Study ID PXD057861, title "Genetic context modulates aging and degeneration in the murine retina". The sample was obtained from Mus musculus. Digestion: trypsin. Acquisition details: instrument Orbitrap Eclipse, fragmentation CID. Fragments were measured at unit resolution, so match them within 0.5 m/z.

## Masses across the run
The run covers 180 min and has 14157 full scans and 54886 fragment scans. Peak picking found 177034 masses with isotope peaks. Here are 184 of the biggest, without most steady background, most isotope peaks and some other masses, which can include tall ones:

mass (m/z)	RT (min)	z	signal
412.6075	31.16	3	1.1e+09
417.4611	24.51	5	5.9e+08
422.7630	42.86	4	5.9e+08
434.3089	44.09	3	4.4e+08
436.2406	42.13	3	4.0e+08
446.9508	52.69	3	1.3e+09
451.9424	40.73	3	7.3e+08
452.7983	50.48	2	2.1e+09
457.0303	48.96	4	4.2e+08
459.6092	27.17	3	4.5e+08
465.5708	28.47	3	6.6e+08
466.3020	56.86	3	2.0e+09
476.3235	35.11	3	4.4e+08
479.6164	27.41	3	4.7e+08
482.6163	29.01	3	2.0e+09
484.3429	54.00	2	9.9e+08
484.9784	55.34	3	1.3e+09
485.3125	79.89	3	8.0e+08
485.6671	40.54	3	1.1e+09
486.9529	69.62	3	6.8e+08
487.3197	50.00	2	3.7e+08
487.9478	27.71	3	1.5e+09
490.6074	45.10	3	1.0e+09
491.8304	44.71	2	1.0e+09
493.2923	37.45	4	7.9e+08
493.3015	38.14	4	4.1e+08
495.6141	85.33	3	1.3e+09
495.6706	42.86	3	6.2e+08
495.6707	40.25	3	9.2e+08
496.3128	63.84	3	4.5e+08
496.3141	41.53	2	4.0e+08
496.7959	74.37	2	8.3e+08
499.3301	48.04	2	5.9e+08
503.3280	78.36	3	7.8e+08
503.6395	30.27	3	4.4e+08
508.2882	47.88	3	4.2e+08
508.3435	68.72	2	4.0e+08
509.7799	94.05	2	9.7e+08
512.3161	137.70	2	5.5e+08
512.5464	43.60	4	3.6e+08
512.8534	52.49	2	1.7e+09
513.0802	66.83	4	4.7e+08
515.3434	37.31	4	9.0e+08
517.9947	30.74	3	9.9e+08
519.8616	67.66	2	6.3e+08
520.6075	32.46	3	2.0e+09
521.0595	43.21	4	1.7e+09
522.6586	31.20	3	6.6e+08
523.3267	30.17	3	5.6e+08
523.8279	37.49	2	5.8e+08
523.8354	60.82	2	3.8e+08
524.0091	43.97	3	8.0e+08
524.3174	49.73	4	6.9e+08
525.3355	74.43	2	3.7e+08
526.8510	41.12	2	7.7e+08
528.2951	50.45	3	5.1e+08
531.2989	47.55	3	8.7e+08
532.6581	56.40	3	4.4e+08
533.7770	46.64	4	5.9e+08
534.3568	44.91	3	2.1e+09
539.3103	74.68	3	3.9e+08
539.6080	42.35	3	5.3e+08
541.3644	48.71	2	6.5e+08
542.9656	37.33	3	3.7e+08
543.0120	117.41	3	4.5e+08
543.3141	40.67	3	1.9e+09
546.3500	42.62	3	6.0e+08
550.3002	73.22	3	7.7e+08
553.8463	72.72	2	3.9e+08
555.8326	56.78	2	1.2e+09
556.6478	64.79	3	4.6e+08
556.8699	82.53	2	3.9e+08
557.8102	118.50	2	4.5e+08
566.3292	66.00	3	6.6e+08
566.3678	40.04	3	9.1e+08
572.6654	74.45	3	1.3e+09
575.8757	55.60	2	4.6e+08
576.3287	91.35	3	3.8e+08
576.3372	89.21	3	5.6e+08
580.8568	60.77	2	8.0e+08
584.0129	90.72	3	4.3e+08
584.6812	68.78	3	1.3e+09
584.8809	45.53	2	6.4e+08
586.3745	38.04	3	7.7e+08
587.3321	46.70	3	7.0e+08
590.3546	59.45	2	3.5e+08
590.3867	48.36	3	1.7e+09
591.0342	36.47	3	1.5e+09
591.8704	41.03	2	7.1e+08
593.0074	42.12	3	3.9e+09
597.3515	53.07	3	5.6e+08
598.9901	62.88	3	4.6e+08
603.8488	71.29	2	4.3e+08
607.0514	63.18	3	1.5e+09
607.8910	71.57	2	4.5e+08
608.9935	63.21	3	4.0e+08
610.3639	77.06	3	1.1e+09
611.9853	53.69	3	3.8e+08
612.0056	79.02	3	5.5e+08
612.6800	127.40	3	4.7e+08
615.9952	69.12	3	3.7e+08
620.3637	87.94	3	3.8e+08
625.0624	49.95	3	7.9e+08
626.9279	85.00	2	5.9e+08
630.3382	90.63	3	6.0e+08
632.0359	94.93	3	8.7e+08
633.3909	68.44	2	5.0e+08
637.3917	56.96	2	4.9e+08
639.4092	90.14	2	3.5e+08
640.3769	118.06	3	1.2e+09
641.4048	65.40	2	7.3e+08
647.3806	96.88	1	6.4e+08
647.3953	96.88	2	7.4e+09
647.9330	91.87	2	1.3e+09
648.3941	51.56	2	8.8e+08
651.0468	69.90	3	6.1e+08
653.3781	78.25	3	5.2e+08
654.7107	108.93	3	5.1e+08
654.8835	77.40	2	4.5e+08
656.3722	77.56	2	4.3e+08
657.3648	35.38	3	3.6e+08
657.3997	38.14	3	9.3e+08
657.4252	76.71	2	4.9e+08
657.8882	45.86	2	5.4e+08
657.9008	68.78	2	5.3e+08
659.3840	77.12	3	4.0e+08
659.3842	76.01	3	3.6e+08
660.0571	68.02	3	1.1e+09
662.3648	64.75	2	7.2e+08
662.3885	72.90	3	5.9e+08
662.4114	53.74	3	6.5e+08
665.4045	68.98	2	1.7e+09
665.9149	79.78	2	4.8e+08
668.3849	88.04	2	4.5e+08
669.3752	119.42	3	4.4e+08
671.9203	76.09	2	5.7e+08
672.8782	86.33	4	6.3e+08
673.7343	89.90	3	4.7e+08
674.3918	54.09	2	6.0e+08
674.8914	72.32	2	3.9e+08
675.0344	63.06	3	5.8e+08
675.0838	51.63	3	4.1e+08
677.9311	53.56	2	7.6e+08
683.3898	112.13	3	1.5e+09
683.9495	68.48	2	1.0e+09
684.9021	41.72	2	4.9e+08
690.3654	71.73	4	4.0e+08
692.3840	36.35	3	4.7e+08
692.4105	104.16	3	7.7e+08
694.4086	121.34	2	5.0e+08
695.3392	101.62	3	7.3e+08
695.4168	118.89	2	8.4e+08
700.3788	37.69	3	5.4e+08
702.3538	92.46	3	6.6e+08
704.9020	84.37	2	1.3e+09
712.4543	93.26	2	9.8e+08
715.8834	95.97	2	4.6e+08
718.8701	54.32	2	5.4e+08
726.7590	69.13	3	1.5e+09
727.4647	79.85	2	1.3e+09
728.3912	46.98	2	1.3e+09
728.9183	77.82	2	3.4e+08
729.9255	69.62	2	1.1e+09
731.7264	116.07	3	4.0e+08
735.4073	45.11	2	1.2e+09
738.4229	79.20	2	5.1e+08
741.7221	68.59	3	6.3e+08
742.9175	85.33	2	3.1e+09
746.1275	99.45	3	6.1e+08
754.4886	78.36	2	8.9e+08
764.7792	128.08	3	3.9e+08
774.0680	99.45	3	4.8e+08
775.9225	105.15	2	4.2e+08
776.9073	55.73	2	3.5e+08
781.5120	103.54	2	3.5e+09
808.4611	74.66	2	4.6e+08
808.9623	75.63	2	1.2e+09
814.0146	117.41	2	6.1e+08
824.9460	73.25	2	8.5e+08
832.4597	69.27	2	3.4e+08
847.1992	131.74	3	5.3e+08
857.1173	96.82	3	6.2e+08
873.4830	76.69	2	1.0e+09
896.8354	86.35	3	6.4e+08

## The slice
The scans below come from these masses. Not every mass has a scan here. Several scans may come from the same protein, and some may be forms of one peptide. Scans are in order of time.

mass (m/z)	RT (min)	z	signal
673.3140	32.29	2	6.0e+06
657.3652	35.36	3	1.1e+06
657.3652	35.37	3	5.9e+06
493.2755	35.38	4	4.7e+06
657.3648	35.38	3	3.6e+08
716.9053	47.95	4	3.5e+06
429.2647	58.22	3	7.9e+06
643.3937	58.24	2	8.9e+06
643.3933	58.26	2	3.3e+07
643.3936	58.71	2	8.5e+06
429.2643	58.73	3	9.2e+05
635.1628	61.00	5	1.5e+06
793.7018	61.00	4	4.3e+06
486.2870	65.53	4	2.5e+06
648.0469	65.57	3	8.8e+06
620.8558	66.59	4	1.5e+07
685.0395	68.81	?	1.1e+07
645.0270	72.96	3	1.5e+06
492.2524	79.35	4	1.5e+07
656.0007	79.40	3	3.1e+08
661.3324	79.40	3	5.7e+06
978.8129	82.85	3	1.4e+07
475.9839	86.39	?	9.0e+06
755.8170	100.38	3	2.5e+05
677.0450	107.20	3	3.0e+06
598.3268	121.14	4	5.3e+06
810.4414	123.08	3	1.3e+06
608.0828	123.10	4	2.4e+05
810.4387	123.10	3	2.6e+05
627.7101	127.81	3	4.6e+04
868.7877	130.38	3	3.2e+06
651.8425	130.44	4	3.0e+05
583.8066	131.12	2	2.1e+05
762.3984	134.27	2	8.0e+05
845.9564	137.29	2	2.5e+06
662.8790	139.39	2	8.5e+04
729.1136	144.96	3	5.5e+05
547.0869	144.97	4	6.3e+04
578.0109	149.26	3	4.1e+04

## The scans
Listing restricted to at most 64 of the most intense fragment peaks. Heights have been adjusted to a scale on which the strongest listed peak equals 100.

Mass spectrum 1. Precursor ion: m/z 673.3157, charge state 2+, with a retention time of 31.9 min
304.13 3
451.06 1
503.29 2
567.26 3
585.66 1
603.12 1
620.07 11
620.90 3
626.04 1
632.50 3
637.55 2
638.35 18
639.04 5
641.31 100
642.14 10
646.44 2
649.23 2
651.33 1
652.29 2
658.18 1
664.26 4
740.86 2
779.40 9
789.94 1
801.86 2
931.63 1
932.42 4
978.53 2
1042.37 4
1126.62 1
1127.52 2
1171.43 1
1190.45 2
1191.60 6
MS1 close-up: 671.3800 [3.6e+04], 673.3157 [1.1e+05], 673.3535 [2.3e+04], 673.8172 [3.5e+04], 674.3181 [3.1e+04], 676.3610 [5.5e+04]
Interpreted peaks: b_3 = 638.35 | b_3-H2O = 620.07 | y_7 = 779.40 | p-H2O(2+) = 664.26 | b_7 = 1042.37 | y_2 = 304.13 | b_2 = 567.26 | b_3-H2O isotope = 620.90
Putative peptide: [+304.2071]-M[+15.9949]DASSTEER - 0.98

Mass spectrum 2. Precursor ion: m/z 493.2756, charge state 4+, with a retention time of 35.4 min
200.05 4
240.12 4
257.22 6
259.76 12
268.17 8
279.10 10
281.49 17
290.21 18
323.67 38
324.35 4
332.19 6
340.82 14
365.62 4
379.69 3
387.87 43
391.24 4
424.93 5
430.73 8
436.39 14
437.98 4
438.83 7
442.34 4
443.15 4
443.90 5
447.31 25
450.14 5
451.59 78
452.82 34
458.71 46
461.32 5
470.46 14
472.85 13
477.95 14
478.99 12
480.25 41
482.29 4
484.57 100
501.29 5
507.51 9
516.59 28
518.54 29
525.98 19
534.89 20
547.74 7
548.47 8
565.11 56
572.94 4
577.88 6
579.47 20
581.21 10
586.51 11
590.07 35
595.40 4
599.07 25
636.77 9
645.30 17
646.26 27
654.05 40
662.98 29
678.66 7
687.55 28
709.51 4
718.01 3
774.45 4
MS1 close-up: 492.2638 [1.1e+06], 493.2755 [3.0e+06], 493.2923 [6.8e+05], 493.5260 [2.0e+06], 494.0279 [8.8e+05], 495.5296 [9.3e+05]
Interpreted peaks: y_1 = 451.59 | y_9(2+) = 662.98 | b_3 = 518.54 | b_7(2+) = 516.59 | b_11-H2O(2+) = 687.55 | b_10(2+) or b_4 = 646.26 | b_2 = 447.31 | y_8(2+) = 599.07 | y_7(2+) = 534.89 | y_2 = 579.47 | y_3(2+) = 340.82 | y_6(2+) = 470.46 | b_9-H2O(2+) = 586.51 | b_7-H2O(2+) = 507.51 | b_5 = 774.45 | b_9(2+) = 595.40
Putative peptide: [+304.2071]-AAAQQQESATTQK[+304.2071] - 0.99

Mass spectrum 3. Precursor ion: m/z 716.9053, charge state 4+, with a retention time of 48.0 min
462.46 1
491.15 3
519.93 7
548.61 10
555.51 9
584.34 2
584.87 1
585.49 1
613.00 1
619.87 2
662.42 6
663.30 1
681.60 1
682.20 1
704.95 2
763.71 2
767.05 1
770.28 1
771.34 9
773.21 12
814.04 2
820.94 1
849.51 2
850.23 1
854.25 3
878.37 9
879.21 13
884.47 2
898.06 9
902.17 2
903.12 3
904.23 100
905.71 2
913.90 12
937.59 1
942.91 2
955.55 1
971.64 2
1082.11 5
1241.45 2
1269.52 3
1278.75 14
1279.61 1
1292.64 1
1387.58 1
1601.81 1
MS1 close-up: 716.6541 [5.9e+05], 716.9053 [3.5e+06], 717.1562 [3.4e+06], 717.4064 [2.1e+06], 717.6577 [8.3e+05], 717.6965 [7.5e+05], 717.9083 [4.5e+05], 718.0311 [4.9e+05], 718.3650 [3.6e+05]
Interpreted peaks: b_13(3+) = 773.21 | y_11(2+) = 913.90 | y_2 = 548.61 | b_11(2+) = 878.37 | y_4(2+) = 555.51 | b_9(2+) = 771.34 | b_4(2+) = 519.93 | y_6(2+) = 662.42 | y_3(2+) = 491.15 | b_6(2+) = 619.87 | y_9(2+) = 814.04 | y_10(2+) = 849.51
Putative peptide: [+304.2071]-GK[+304.2071]EDEASTDVDEK[+304.2071]PK[+304.2071] - 0.99

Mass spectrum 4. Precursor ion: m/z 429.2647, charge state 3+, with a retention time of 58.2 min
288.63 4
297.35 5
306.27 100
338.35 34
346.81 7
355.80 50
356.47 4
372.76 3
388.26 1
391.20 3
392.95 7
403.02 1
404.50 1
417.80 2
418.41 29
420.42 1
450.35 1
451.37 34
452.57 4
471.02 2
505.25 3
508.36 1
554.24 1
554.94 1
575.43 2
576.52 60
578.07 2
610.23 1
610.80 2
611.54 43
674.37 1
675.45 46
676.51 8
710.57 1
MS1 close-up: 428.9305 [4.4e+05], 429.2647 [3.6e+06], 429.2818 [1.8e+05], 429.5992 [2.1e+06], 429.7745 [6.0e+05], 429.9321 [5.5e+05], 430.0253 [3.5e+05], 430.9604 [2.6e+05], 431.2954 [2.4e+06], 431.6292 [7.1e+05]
Interpreted peaks: b_3 = 576.52 | y_4(2+) = 355.80 | y_1 = 451.37 | b_6(2+) = 418.41 | y_1 isotope = 452.57 | b_2 = 505.25 | y_5(2+) = 391.20
Putative peptide: [+304.2071]-VTAAMGK[+304.2071] - 0.95

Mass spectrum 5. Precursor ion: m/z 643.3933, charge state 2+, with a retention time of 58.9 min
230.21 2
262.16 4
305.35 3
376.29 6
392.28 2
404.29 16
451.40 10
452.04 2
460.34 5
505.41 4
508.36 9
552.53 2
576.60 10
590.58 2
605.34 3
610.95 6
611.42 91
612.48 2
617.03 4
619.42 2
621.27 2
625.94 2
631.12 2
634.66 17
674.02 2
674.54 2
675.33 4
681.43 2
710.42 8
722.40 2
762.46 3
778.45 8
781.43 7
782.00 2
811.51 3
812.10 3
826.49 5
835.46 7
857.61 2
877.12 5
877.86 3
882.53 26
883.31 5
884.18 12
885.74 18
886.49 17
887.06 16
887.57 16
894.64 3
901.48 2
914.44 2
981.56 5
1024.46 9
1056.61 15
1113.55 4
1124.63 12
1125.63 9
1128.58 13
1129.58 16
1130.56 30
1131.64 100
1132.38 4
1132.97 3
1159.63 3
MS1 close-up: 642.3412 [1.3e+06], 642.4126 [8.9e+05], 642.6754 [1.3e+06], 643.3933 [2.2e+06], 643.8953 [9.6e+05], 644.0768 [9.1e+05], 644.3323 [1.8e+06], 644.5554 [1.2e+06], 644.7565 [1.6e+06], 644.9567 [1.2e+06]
Interpreted peaks: y_6 = 882.53 | p-H2O(2+) = 634.66 | b_1 = 404.29 | y_1 = 451.40 | y_2 = 508.36 | y_4 = 710.42 | b_5 = 778.45 | b_6 = 835.46 | y_5 = 781.43 | a_1 = 376.29 | b_2 = 505.41
Putative peptide: [+304.2071]-VTAAMGK[+304.2071] - 0.95

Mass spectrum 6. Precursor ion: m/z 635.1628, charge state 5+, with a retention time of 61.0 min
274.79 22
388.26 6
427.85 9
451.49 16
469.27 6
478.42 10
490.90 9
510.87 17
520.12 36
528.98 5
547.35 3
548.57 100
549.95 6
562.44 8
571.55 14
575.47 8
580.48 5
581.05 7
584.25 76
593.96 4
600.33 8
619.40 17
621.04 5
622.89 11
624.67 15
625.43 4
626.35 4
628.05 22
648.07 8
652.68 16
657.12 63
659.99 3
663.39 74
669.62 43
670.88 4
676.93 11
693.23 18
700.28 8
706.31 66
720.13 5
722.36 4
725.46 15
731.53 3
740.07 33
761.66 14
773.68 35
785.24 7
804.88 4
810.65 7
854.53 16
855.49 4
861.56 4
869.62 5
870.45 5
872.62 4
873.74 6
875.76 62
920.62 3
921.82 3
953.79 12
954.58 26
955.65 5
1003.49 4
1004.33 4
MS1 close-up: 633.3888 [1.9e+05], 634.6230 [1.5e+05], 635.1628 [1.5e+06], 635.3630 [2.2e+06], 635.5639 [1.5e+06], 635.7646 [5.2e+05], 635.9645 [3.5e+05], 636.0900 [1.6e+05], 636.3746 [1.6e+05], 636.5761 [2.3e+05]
Interpreted peaks: y_2 = 548.57 | y_5(2+) = 584.25 | y_13(3+) = 663.39 | y_14(3+) = 706.31 | b_19(3+) = 875.76 | y_16(3+) = 773.68 | y_15(3+) = 740.07 | y_2(2+) = 274.79 | b_5 = 854.53 | y_1 = 451.49 | b_4 = 725.46 | b_6(2+) = 478.42 | b_5(2+) = 427.85 | y_3(2+) = 490.90 | b_3 = 562.44 | b_5 isotope = 855.49 | b_13(2+) = 861.56
Putative peptide: [+304.2071]-GLSYETTESPRPVGQVADK[+304.2071]PK[+304.2071] - 0.99

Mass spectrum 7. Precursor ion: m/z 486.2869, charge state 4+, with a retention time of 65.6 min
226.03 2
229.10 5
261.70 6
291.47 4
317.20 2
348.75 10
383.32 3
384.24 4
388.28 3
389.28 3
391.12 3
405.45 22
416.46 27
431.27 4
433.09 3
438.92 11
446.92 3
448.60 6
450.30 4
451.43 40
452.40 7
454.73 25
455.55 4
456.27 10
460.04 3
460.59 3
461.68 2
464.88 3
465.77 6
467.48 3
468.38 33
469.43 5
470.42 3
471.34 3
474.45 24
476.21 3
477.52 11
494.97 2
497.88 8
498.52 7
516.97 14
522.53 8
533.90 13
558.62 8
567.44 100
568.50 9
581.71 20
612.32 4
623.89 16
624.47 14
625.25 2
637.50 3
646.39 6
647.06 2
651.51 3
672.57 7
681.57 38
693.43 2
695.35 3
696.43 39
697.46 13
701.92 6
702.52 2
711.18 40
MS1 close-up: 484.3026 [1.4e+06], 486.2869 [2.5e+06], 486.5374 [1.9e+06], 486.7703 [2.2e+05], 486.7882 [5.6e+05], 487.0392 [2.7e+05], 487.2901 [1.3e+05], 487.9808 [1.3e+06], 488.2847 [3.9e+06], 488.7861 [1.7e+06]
Interpreted peaks: y_7(2+) = 567.44 | b_9(2+) = 711.18 | y_1 = 451.43 | b_3 = 696.43 | y_9(2+) = 681.57 | b_1 = 468.38 | y_8(3+) = 416.46 | y_9(3+) = 454.73 | b_4(2+) = 405.45 | y_8(2+) = 623.89 | y_6(2+) = 516.97 | b_6(2+) = 533.90 | b_3 isotope = 697.46 | y_5(2+) = 438.92 | y_2 = 522.53 | y_1 isotope = 452.40 | b_1 isotope = 469.43 | y_3 = 651.51
Putative peptide: [+304.2071]-YIDITRPQEAK[+304.2071] - 0.99

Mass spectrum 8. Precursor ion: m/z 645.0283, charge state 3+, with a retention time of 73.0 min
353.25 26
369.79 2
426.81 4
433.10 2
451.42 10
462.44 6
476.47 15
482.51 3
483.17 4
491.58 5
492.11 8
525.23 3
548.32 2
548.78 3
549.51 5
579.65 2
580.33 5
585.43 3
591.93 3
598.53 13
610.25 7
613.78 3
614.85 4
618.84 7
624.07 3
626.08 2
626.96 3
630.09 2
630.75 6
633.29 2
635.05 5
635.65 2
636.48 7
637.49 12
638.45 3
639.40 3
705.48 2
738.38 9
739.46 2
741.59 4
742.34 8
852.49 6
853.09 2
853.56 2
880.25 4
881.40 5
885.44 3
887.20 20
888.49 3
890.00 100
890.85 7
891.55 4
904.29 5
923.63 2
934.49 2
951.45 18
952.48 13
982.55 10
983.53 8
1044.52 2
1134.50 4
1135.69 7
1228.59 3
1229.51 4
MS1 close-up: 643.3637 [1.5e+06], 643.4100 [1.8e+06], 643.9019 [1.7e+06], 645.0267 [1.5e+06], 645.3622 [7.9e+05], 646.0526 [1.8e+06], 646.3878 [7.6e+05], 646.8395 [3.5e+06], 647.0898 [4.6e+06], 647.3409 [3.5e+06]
Interpreted peaks: b_3(2+) = 353.25 | b_5 = 951.45 | b_5(2+) = 476.47 | b_7(2+) = 598.53 | b_5 isotope = 952.48 | y_3 = 637.49 | y_6 = 982.55 | y_1 = 451.42 | y_4 = 738.38 | y_6 isotope = 983.53 | b_4 = 852.49 | y_2 = 580.33 | y_8(2+) = 614.85 | y_5 = 885.44 | y_8 = 1228.59 | y_3 isotope = 638.45 | b_3 = 705.48 | y_4 isotope = 739.46
Putative peptide: [+304.2071]-REDFVPFTGEK[+304.2071] - 0.99

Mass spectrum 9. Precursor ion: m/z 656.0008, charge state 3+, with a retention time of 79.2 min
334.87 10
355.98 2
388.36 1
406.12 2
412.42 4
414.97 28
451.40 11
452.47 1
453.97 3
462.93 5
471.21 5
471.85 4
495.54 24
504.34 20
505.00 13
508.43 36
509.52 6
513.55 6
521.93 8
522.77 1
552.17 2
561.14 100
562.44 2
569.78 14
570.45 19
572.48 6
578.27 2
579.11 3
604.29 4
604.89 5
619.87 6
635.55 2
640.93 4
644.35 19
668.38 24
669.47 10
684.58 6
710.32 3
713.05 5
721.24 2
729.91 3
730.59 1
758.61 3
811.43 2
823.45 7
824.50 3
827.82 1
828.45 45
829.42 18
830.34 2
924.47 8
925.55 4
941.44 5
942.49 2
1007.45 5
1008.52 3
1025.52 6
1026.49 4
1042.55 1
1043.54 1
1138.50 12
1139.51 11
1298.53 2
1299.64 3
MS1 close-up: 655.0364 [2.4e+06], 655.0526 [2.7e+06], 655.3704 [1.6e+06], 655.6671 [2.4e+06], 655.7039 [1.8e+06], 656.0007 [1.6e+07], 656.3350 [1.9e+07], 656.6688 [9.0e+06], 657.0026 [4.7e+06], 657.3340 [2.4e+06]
Interpreted peaks: b_7-H2O(2+) = 561.14 | y_4 = 828.45 | y_2 = 508.43 | y_4(2+) = 414.97 | y_3 = 668.38 | b_6-H2O(2+) = 504.34 | y_4 isotope = 829.42 | b_7(2+) = 569.78 | b_7 = 1138.50 | b_7 isotope = 1139.51 | y_1 = 451.40 | y_3 isotope = 669.47 | y_3(2+) = 334.87 | y_6(2+) = 521.93 | b_5 = 924.47 | b_4 = 823.45 | y_7(2+) = 572.48 | y_2 isotope = 509.52 | b_6 = 1025.52 | y_8-H2O(2+) = 619.87 | y_5(2+) = 471.21 | y_5 = 941.44 | b_5 isotope = 925.55 | b_8-H2O(2+) = 640.93 | b_6 isotope = 1026.49 | b_4 isotope = 824.50 | b_10(2+) = 758.61 | b_3 = 710.32 | b_9(2+) = 729.91 | b_8 = 1298.53 | y_5 isotope = 942.49 | y_1 isotope = 452.47 | y_6 = 1042.55
Putative peptide: [+304.2071]-NC[+57.0215]MLTTLC[+57.0215]C[+57.0215]GK[+304.2071] - 0.99

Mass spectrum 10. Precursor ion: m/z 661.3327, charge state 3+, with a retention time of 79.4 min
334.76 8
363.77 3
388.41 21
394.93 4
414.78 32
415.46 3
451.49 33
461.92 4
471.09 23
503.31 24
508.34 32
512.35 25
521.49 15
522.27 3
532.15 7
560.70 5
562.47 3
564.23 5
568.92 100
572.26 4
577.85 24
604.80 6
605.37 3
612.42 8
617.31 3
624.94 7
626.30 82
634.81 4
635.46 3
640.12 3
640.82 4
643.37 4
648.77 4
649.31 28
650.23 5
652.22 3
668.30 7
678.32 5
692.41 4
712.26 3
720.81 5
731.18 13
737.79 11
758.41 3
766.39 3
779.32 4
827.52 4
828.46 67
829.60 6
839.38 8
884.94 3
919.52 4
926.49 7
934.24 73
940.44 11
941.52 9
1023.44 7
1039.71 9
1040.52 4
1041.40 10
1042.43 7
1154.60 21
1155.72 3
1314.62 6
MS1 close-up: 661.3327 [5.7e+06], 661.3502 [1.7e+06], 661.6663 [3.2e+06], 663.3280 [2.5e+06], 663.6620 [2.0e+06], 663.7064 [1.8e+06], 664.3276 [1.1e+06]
Relative to scan 9, the neutral mass is about 16.00 Da heavier. The peaks in common include scan 9's y_1, y_2, y_3, y_3(2+), y_4, y_4(2+) and y_7(2+). Moved by the same mass, divided by the ion's charge: that scan's b_4 to 839.38, b_5 to 940.44, b_6 to 1041.40, b_7 to 1154.60, b_7(2+) to 577.85.
Interpreted peaks: b_7-H2O(2+) = 568.92 | y_4 = 828.46 | y_1 = 451.49 | y_4(2+) = 414.78 | y_2 = 508.34 | b_6-H2O(2+) = 512.35 | b_7(2+) = 577.85 | b_5(2+) or y_5(2+) = 471.09 | b_7 = 1154.60 | b_6(2+) = 521.49 | b_5 = 940.44 | b_9(2+) = 737.79 | b_6 = 1041.40 | y_3(2+) = 334.76 | b_4 = 839.38 | y_3 = 668.30 | b_8 = 1314.62 | y_4 isotope = 829.60 | b_8-H2O(2+) = 648.77 | y_7(2+) = 572.26 | b_10(2+) = 766.39 | b_7 isotope = 1155.72
Putative peptide: [+304.2071]-NC[+57.0215]M[+15.9949]LTTLC[+57.0215]C[+57.0215]GK[+304.2071] - 0.99

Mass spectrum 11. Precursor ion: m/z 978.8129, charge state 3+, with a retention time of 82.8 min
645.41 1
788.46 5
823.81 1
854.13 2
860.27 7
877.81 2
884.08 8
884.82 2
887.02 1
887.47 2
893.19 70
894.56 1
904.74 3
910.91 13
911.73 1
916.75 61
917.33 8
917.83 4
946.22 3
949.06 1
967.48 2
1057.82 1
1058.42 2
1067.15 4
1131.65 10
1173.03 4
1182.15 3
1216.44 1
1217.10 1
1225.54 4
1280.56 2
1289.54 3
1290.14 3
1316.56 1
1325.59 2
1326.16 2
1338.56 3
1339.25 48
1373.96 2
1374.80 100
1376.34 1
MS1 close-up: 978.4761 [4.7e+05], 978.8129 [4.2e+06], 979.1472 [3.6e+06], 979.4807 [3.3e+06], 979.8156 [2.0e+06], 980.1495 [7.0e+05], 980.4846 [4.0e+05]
Interpreted peaks: b_21(2+) = 1374.80 | b_20(2+) = 1339.25 | b_16(2+) = 1131.65 | y_15(2+) = 917.33 | b_17-H2O(2+) = 1173.03 | b_15(2+) = 1067.15 | b_18(2+) = 1225.54 | b_17(2+) = 1182.15 | b_20-H3PO4(2+) = 1290.14 | b_19(2+) = 1289.54
Putative peptide: [+304.2071]-NPLGDDDASATAS[+79.9663]K[+304.2071]TETSQVAPA - 0.45; alternatively [+304.2071]-NPLGDDDAS[+79.9663]ATASK[+304.2071]TETSQVAPA - 0.30; alternatively [+304.2071]-NPLGDDDASAT[+79.9663]ASK[+304.2071]TETSQVAPA - 0.10; alternatively something else - 0.15
Localization is not certain.

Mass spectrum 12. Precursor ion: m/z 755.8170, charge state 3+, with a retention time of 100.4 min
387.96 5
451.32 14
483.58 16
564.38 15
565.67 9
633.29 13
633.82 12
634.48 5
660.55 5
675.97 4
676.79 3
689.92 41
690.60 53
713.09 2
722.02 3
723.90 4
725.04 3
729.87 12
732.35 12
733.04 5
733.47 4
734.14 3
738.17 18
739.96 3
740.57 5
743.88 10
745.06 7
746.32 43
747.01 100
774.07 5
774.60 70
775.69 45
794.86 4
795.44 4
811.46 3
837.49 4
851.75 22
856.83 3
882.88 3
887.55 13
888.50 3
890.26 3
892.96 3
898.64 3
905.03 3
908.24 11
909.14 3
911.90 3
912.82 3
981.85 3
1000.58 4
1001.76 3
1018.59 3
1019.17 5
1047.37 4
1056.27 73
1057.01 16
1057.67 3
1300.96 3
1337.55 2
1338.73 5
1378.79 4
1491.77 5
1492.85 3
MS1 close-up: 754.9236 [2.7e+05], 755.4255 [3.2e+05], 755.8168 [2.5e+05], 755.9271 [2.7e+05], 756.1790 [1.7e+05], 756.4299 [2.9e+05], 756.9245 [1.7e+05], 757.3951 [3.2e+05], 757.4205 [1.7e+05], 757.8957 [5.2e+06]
Interpreted peaks: y_4 = 774.60 | y_4 isotope = 775.69 | b_8(2+) = 746.32 | b_7(2+) = 689.92 | b_10(2+) = 851.75 | b_3(2+) = 483.58 | y_2 = 564.38 | y_1 = 451.32 | y_5 = 887.55 | b_6(2+) = 633.29 | b_11(2+) = 908.24 | y_7(2+) = 565.67 | y_4(2+) = 387.96 | b_8 = 1491.77 | b_7 = 1378.79 | y_6 = 1000.58 | y_9 = 1300.96 | y_5 isotope = 888.50 | b_8 isotope = 1492.85
Putative peptide: [+304.2071]-LK[+304.2071]DNGELLPILK[+304.2071] - 0.99

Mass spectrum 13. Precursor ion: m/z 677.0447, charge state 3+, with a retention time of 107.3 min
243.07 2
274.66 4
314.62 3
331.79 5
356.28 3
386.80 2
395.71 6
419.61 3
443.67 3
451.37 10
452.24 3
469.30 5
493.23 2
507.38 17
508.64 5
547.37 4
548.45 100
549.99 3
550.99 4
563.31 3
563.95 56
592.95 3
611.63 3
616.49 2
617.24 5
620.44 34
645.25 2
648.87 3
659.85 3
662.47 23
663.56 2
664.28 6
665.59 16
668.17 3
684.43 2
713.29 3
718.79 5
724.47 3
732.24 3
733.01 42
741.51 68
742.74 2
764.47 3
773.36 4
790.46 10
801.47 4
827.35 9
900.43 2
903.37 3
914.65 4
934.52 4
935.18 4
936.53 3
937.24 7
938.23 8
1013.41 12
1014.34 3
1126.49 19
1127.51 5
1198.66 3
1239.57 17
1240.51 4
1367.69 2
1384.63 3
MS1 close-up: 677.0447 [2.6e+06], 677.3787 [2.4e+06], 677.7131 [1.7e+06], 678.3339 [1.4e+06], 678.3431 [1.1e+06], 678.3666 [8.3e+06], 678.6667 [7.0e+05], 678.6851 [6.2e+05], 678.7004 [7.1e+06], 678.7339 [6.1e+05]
Interpreted peaks: y_2 = 548.45 | b_9(2+) = 741.51 | b_6(2+) = 563.95 | b_7(2+) = 620.44 | y_3 = 662.47 | b_6 = 1126.49 | b_5(2+) = 507.38 | b_7 = 1239.57 | b_5 = 1013.41 | y_1 = 451.37 | y_4 = 790.46 | b_4 = 827.35 | y_4(2+) = 395.71 | y_3(2+) = 331.79 | b_6 isotope = 1127.51 | y_2(2+) = 274.66 | b_7 isotope = 1240.51 | b_5 isotope = 1014.34 | b_3 = 713.29 | b_8 = 1367.69 | y_3 isotope = 663.56
Putative peptide: [+304.2071]-NMYNWLLQNPK[+304.2071] - 0.99

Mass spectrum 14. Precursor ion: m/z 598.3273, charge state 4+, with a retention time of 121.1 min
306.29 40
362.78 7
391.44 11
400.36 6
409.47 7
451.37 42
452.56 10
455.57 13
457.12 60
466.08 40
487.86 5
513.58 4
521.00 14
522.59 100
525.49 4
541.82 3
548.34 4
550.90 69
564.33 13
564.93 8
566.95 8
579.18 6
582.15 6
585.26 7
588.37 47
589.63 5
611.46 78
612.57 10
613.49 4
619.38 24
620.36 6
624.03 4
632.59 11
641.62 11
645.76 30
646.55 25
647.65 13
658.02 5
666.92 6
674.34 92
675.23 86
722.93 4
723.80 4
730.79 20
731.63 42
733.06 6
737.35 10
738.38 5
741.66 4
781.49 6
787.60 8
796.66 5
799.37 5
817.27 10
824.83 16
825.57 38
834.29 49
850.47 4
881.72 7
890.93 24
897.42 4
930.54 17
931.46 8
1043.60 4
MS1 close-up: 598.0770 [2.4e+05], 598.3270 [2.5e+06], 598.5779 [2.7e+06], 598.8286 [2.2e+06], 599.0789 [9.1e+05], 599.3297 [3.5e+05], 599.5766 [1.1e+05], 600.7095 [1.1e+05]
Interpreted peaks: y_9(2+) = 674.34 | y_2 = 611.46 | b_8(2+) = 550.90 | b_13(2+) = 834.29 | y_1 = 451.37 | y_2(2+) = 306.29 | y_8(2+) = 645.76 | b_3 = 619.38 | b_14(2+) = 890.93 | y_10(2+) = 730.79 | b_6 = 930.54 | y_6(2+) = 521.00 | y_7(2+) = 564.33 | y_5(2+) = 455.57 | b_9(2+) = 632.59 | y_4(2+) = 391.44 | y_2 isotope = 612.57 | b_5 = 817.27 | y_1 isotope = 452.56 | b_6 isotope = 931.46 | y_11(2+) = 787.60 | y_3(2+) = 362.78 | y_4 = 781.49 | b_3 isotope = 620.36 | b_2 = 548.34 | b_7 = 1043.60 | b_11(2+) = 741.66
Putative peptide: [+304.2071]-GWAPTLIGYSMQGLC[+57.0215]K[+304.2071] - 0.99

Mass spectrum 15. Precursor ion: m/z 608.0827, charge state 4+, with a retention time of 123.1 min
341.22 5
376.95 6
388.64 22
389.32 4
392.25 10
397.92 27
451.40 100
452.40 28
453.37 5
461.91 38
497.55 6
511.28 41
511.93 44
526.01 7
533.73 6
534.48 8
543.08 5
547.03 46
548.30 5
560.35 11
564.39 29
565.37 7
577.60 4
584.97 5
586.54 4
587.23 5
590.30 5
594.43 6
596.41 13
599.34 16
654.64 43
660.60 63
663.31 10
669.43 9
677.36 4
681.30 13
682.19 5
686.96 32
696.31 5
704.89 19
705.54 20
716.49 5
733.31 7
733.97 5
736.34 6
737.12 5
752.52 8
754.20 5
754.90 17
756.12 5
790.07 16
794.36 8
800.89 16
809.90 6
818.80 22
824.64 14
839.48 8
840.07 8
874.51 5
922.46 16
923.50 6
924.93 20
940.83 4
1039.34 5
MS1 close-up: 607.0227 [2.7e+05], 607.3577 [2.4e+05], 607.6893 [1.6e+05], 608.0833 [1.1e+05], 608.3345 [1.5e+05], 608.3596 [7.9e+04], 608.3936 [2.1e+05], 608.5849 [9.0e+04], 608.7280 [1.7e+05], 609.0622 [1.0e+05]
Interpreted peaks: y_1 = 451.40 | b_6(2+) = 511.28 | b_5(2+) = 461.91 | y_2 = 564.39 | y_1 isotope = 452.40 | b_4(2+) = 397.92 | y_12(2+) = 818.80 | y_10(2+) = 704.89 | y_11(2+) = 754.90 | b_11(2+) = 790.07 | b_5 = 922.46 | b_3 = 681.30 | b_3-H2O = 663.31 | b_12(2+) = 839.48 | b_4 = 794.36 | y_4 = 752.52 | y_2 isotope = 565.37 | b_10(2+) = 733.31 | b_5 isotope = 923.50 | b_2 = 594.43 | b_3 isotope = 682.19
Putative peptide: [+304.2071]-EC[+57.0215]SLQVAEDELVSTLK[+304.2071] - 0.99

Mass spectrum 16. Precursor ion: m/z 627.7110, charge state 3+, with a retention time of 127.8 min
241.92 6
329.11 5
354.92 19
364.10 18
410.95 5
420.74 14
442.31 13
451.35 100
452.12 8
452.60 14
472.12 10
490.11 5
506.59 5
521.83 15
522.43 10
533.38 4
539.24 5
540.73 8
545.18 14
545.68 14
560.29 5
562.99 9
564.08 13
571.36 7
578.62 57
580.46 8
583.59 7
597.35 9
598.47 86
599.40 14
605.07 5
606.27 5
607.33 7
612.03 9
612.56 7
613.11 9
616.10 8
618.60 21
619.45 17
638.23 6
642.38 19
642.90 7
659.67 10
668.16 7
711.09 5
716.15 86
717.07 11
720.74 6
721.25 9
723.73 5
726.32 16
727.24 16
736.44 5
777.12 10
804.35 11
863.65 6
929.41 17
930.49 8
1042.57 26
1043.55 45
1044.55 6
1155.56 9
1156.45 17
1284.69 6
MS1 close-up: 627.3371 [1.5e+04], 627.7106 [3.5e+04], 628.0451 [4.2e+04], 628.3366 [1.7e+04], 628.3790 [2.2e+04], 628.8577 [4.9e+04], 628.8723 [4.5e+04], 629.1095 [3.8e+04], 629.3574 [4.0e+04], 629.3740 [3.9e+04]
Interpreted peaks: y_1 = 451.35 | y_2 = 598.47 | b_12(2+) = 716.15 | b_10(2+) = 578.62 | b_9 = 1042.57 | b_11(2+) = 642.38 | b_8 = 929.41 | y_3 = 726.32 | b_9(2+) = 521.83 | y_2 isotope = 599.40 | b_10 = 1155.56 | y_2-H2O = 580.46 | b_8 isotope = 930.49 | y_7(2+) = 607.33 | b_5 = 539.24
Putative peptide: ILALQENFLLQFK[+304.2071] - 0.99

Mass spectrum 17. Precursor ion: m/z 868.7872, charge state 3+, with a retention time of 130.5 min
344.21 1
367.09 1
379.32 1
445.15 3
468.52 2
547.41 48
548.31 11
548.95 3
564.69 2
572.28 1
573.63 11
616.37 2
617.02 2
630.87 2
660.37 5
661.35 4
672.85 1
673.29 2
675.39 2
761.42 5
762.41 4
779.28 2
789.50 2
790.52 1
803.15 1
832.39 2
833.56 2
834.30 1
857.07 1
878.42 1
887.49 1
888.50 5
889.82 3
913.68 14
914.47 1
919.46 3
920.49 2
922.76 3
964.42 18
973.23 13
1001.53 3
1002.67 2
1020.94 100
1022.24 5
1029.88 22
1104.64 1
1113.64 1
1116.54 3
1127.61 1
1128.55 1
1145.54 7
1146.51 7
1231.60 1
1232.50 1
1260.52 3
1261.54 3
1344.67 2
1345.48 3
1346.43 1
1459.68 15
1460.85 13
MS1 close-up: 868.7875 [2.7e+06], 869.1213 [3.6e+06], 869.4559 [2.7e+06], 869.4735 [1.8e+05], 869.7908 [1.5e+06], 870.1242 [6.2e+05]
Interpreted peaks: b_16-H2O(2+) or y_19-H2O(2+) = 1020.94 | y_5 = 547.41 | y_19(2+) or b_16(2+) = 1029.88 | b_15-H2O(2+) or b_15-NH3(2+) = 964.42 | b_10 = 1459.68 | b_14-H2O(2+) = 913.68 | b_10 isotope = 1460.85 | b_15(2+) = 973.23 | y_5 isotope = 548.31 | y_11(2+) = 573.63 | y_11 = 1145.54 | y_6 = 660.37 | b_5 = 888.50 | y_7 = 761.42 | b_6 = 1001.53 | y_12 = 1260.52 | y_9 = 919.46 | b_7 = 1116.54 | y_12 isotope = 1261.54 | b_9 = 1344.67 | y_8 = 832.39 | b_6 isotope = 1002.67 | y_9 isotope = 920.49
Putative peptide: [+304.2071]-QLENVLDDLDPESATLPAGFR - 0.99

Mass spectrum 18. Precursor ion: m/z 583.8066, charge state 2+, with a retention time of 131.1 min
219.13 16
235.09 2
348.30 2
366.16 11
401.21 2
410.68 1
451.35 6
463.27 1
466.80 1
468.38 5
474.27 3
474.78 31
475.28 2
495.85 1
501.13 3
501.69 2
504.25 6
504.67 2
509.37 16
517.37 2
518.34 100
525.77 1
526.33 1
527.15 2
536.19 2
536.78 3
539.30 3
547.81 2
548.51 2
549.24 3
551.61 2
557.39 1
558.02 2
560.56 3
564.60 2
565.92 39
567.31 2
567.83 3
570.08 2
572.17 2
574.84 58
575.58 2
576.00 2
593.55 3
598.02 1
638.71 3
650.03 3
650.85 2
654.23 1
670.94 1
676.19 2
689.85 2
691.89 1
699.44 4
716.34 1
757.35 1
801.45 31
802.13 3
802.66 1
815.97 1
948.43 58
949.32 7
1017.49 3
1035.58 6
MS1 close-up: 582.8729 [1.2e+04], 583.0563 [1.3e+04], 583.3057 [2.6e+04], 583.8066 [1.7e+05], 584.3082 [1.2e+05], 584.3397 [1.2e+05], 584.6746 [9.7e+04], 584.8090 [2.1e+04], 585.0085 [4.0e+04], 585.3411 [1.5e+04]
Interpreted peaks: b_5 = 948.43 | p-H2O(2+) = 574.84 | b_4 = 801.45 | y_2 = 219.13 | y_3 = 366.16 | b_5 isotope = 949.32 | b_6 = 1035.58 | b_1 = 468.38 | y_6 = 699.44 | b_6-H2O = 1017.49
Putative peptide: [+304.2071]-YEGFFSL - 0.99

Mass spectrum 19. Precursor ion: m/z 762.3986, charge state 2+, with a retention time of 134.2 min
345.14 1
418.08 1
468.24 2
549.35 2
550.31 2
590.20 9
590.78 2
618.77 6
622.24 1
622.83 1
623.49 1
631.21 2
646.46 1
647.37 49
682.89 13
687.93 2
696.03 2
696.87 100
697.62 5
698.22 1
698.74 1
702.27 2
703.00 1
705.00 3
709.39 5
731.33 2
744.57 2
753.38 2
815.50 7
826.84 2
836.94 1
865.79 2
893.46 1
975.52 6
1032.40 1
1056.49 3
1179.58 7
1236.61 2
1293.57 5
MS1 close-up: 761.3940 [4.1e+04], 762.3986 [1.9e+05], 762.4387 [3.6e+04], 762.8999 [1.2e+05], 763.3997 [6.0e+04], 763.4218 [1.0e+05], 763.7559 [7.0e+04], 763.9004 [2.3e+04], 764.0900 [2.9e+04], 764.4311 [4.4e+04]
Interpreted peaks: b_7 = 1179.58 | b_4 = 815.50 | b_5 = 975.52 | y_7 = 709.39 | b_9 = 1293.57 | y_10 = 1056.49 | y_6 = 549.35 | b_8 = 1236.61
Putative peptide: [+304.2071]-YYALC[+57.0215]GFGGVL - 0.90

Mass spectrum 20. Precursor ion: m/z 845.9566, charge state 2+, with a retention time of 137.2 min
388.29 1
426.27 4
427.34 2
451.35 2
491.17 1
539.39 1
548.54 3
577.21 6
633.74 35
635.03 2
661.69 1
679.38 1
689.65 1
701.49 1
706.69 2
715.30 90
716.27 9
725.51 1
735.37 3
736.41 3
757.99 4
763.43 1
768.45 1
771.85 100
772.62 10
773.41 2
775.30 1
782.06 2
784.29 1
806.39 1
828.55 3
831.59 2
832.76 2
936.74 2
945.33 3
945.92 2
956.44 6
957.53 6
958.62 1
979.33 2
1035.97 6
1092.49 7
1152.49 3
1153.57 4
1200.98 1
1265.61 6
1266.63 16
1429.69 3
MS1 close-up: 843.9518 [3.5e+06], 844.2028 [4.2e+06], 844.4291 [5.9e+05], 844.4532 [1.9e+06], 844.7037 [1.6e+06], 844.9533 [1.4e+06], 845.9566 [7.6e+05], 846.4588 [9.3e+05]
Interpreted peaks: b_9 = 1265.61 | b_6 = 956.44 | y_3 = 426.27 | y_6 = 735.37 | b_8 = 1152.49 | b_4 = 679.38
Putative peptide: [+304.2071]-SSSIYNPVIYIM - 0.80; alternatively something else - 0.20

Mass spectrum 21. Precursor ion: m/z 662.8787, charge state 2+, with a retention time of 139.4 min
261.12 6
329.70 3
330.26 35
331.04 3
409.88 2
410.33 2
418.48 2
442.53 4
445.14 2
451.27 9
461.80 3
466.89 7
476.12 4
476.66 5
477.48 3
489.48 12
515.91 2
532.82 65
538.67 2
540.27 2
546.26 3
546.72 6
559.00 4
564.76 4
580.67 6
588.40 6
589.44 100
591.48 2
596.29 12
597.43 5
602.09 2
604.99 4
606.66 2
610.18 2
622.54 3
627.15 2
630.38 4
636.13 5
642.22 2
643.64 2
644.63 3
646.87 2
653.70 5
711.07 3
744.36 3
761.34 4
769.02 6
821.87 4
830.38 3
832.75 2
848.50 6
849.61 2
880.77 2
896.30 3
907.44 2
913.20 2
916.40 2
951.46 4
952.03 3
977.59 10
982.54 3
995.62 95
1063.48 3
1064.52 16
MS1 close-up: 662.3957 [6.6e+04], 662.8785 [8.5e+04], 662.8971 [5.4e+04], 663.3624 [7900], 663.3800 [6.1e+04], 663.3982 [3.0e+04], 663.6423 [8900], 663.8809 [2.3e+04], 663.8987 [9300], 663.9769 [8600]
Interpreted peaks: b_6 = 995.62 | y_3 = 330.26 | a_7 = 1064.52 | b_6-H2O = 977.59 | b_5 = 848.50 | b_3 = 630.38 | b_4 = 761.34 | y_5-H2O = 546.26 | b_5 isotope = 849.61 | y_8 = 907.44
Putative peptide: [+304.2071]-IIVMSFPVD - 0.98

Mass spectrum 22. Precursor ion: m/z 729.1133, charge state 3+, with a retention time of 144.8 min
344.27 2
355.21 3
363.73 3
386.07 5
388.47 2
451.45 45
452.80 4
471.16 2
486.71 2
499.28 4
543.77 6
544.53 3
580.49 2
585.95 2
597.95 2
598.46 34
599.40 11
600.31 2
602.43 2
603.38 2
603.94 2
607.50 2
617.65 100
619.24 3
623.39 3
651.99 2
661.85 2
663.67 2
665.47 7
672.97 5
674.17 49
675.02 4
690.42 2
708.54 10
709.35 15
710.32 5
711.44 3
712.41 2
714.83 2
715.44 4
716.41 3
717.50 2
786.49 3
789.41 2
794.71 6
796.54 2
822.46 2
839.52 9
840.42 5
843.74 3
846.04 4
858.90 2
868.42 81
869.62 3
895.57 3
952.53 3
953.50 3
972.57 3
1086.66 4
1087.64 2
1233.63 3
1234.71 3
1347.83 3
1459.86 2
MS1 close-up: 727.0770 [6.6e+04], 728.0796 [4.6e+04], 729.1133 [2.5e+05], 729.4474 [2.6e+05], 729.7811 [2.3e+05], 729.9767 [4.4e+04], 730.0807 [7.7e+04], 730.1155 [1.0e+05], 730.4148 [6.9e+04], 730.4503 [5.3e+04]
Compared with scan 16, this peptide measures about 304.21 Da heavier. Shared peaks include scan 16's y_1 and y_2. Moved by the same mass, divided by the ion's charge: scan 16's b_5 to 843.74, b_8 to 1233.63, b_9(2+) to 674.17, b_10 to 1459.86, b_11(2+) to 794.71.
Interpreted peaks: b_8(2+) = 617.65 | b_12(2+) = 868.42 | b_9(2+) = 674.17 | y_1 = 451.45 | y_2 = 598.46 | y_3-NH3 = 709.35 | y_2 isotope = 599.40 | y_3-H2O = 708.54 | y_4 = 839.52 | b_7(2+) = 543.77 | b_11(2+) = 794.71 | y_4 isotope = 840.42 | y_3-NH3 isotope = 710.32 | b_4 = 715.44 | b_7 = 1086.66 | b_5 = 843.74 | y_5 = 952.53 | b_8 = 1233.63 | b_6 = 972.57 | b_8 isotope = 1234.71 | y_3(2+) = 363.73 | b_4 isotope = 716.41 | y_2-H2O = 580.49 | b_3 = 602.43 | b_10 = 1459.86 | b_7 isotope = 1087.64
Putative peptide: [+304.2071]-ILALQENFLLQFK[+304.2071] - 0.99

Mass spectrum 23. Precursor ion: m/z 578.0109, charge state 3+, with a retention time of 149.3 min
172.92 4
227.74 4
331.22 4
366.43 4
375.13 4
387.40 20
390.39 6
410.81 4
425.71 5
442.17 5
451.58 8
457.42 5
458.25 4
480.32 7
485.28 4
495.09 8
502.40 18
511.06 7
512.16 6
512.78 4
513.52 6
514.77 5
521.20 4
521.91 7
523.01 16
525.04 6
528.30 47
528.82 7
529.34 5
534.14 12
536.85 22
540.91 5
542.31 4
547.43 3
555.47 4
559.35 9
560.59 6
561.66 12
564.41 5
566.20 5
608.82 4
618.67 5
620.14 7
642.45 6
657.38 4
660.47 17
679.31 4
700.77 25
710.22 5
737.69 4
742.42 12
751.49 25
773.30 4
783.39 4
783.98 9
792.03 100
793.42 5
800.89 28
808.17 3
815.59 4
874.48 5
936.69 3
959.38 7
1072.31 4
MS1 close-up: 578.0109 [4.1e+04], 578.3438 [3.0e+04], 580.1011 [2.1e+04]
Interpreted peaks: b_12-H2O(2+) = 792.03 | b_2-H2O or b_7-H2O(2+) = 528.30 | b_12(2+) = 800.89 | b_11(2+) = 751.49 | b_10(2+) = 700.77 | b_7(2+) = 536.85 | b_4(2+) or y_7(2+) = 387.40 | y_6 or b_3 = 660.47 | b_11-H2O(2+) = 742.42 | y_5 = 559.35 | a_1 = 390.39
Putative peptide: [+304.2071]-LQNLDALTNLTVL - 0.75; alternatively something else - 0.25

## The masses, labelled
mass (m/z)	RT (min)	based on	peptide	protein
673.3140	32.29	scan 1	[+304.2071]-M[+15.9949]DASSTEER	Scgn
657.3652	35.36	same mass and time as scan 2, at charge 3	[+304.2071]-AAAQQQESATTQK[+304.2071]	Rho
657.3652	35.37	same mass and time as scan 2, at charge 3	[+304.2071]-AAAQQQESATTQK[+304.2071]	Rho
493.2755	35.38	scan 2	[+304.2071]-AAAQQQESATTQK[+304.2071]	Rho
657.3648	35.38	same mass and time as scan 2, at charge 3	[+304.2071]-AAAQQQESATTQK[+304.2071]	Rho
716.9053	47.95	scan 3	[+304.2071]-GK[+304.2071]EDEASTDVDEK[+304.2071]PK[+304.2071]	Slc16a1
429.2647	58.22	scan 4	[+304.2071]-VTAAMGK[+304.2071]	Rpl27
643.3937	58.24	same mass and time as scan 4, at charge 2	[+304.2071]-VTAAMGK[+304.2071]	Rpl27
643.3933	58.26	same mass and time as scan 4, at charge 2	[+304.2071]-VTAAMGK[+304.2071]	Rpl27
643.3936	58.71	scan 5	[+304.2071]-VTAAMGK[+304.2071]	Rpl27
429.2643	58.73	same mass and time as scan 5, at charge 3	[+304.2071]-VTAAMGK[+304.2071]	Rpl27
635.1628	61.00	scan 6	[+304.2071]-GLSYETTESPRPVGQVADK[+304.2071]PK[+304.2071]	Rtn1
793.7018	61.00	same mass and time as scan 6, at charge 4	[+304.2071]-GLSYETTESPRPVGQVADK[+304.2071]PK[+304.2071]	Rtn1
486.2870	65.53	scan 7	[+304.2071]-YIDITRPQEAK[+304.2071]	Rtn1
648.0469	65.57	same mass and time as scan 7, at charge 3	[+304.2071]-YIDITRPQEAK[+304.2071]	Rtn1
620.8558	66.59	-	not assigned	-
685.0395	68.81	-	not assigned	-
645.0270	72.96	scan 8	[+304.2071]-REDFVPFTGEK[+304.2071]	Tmod2
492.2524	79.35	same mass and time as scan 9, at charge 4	[+304.2071]-NC[+57.0215]MLTTLC[+57.0215]C[+57.0215]GK[+304.2071]	Rho
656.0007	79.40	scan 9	[+304.2071]-NC[+57.0215]MLTTLC[+57.0215]C[+57.0215]GK[+304.2071]	Rho
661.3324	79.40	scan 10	[+304.2071]-NC[+57.0215]M[+15.9949]LTTLC[+57.0215]C[+57.0215]GK[+304.2071]	Rho
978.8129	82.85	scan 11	[+304.2071]-NPLGDDDASATAS[+79.9663]K[+304.2071]TETSQVAPA (site uncertain)	Rho
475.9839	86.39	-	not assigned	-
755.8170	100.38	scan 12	[+304.2071]-LK[+304.2071]DNGELLPILK[+304.2071]	Glrx3
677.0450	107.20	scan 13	[+304.2071]-NMYNWLLQNPK[+304.2071]	Dnajc6
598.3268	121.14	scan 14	[+304.2071]-GWAPTLIGYSMQGLC[+57.0215]K[+304.2071]	Slc25a3
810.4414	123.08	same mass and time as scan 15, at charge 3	[+304.2071]-EC[+57.0215]SLQVAEDELVSTLK[+304.2071]	Ubl4a
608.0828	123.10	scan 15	[+304.2071]-EC[+57.0215]SLQVAEDELVSTLK[+304.2071]	Ubl4a
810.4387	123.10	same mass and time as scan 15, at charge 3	[+304.2071]-EC[+57.0215]SLQVAEDELVSTLK[+304.2071]	Ubl4a
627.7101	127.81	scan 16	ILALQENFLLQFK[+304.2071]	Scgn
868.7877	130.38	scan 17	[+304.2071]-QLENVLDDLDPESATLPAGFR	Tmod2
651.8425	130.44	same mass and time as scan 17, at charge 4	[+304.2071]-QLENVLDDLDPESATLPAGFR	Tmod2
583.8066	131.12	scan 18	[+304.2071]-YEGFFSL	Slc25a11
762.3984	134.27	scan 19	[+304.2071]-YYALC[+57.0215]GFGGVL	Slc25a3
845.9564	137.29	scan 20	[+304.2071]-SSSIYNPVIYIM (uncertain)	Rho, if the peptide is right
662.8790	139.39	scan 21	[+304.2071]-IIVMSFPVD	Dnajc6
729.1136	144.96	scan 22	[+304.2071]-ILALQENFLLQFK[+304.2071]	Scgn
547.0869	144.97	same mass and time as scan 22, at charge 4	[+304.2071]-ILALQENFLLQFK[+304.2071]	Scgn
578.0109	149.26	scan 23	[+304.2071]-LQNLDALTNLTVL (uncertain)	Ppp1r7, if the peptide is right

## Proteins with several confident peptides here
- Scans 1, 16 and 22: 2 peptides of Secretagogin (Scgn, Q91WD9). These scans cover residues 177-198 of its 276 residues.
- Scans 2, 9, 10 and 11: 3 peptides of Rhodopsin (Rho, P15409). These scans cover residues 233-245 and 315-348 of its 348 residues. Scan 20 may belong here too.
- Scans 6 and 7: 2 peptides of Reticulon-1 (Rtn1, Q8K0T0). These scans cover residues 196-206 and 365-385 of its 780 residues.
- Scans 8 and 17: 2 peptides of Tropomodulin-2 (Tmod2, Q9JKK7). These scans cover residues 31-51 and 83-93 of its 351 residues.
- Scans 13 and 21: 2 peptides of Auxilin (Dnajc6, Q80TZ3). These scans cover residues 98-106 and 172-182 of its 938 residues.
- Scans 14 and 19: 2 peptides of Solute carrier family 25 member 3 (Slc25a3, Q8VEM8). These scans cover residues 59-69 and 117-132 of its 357 residues.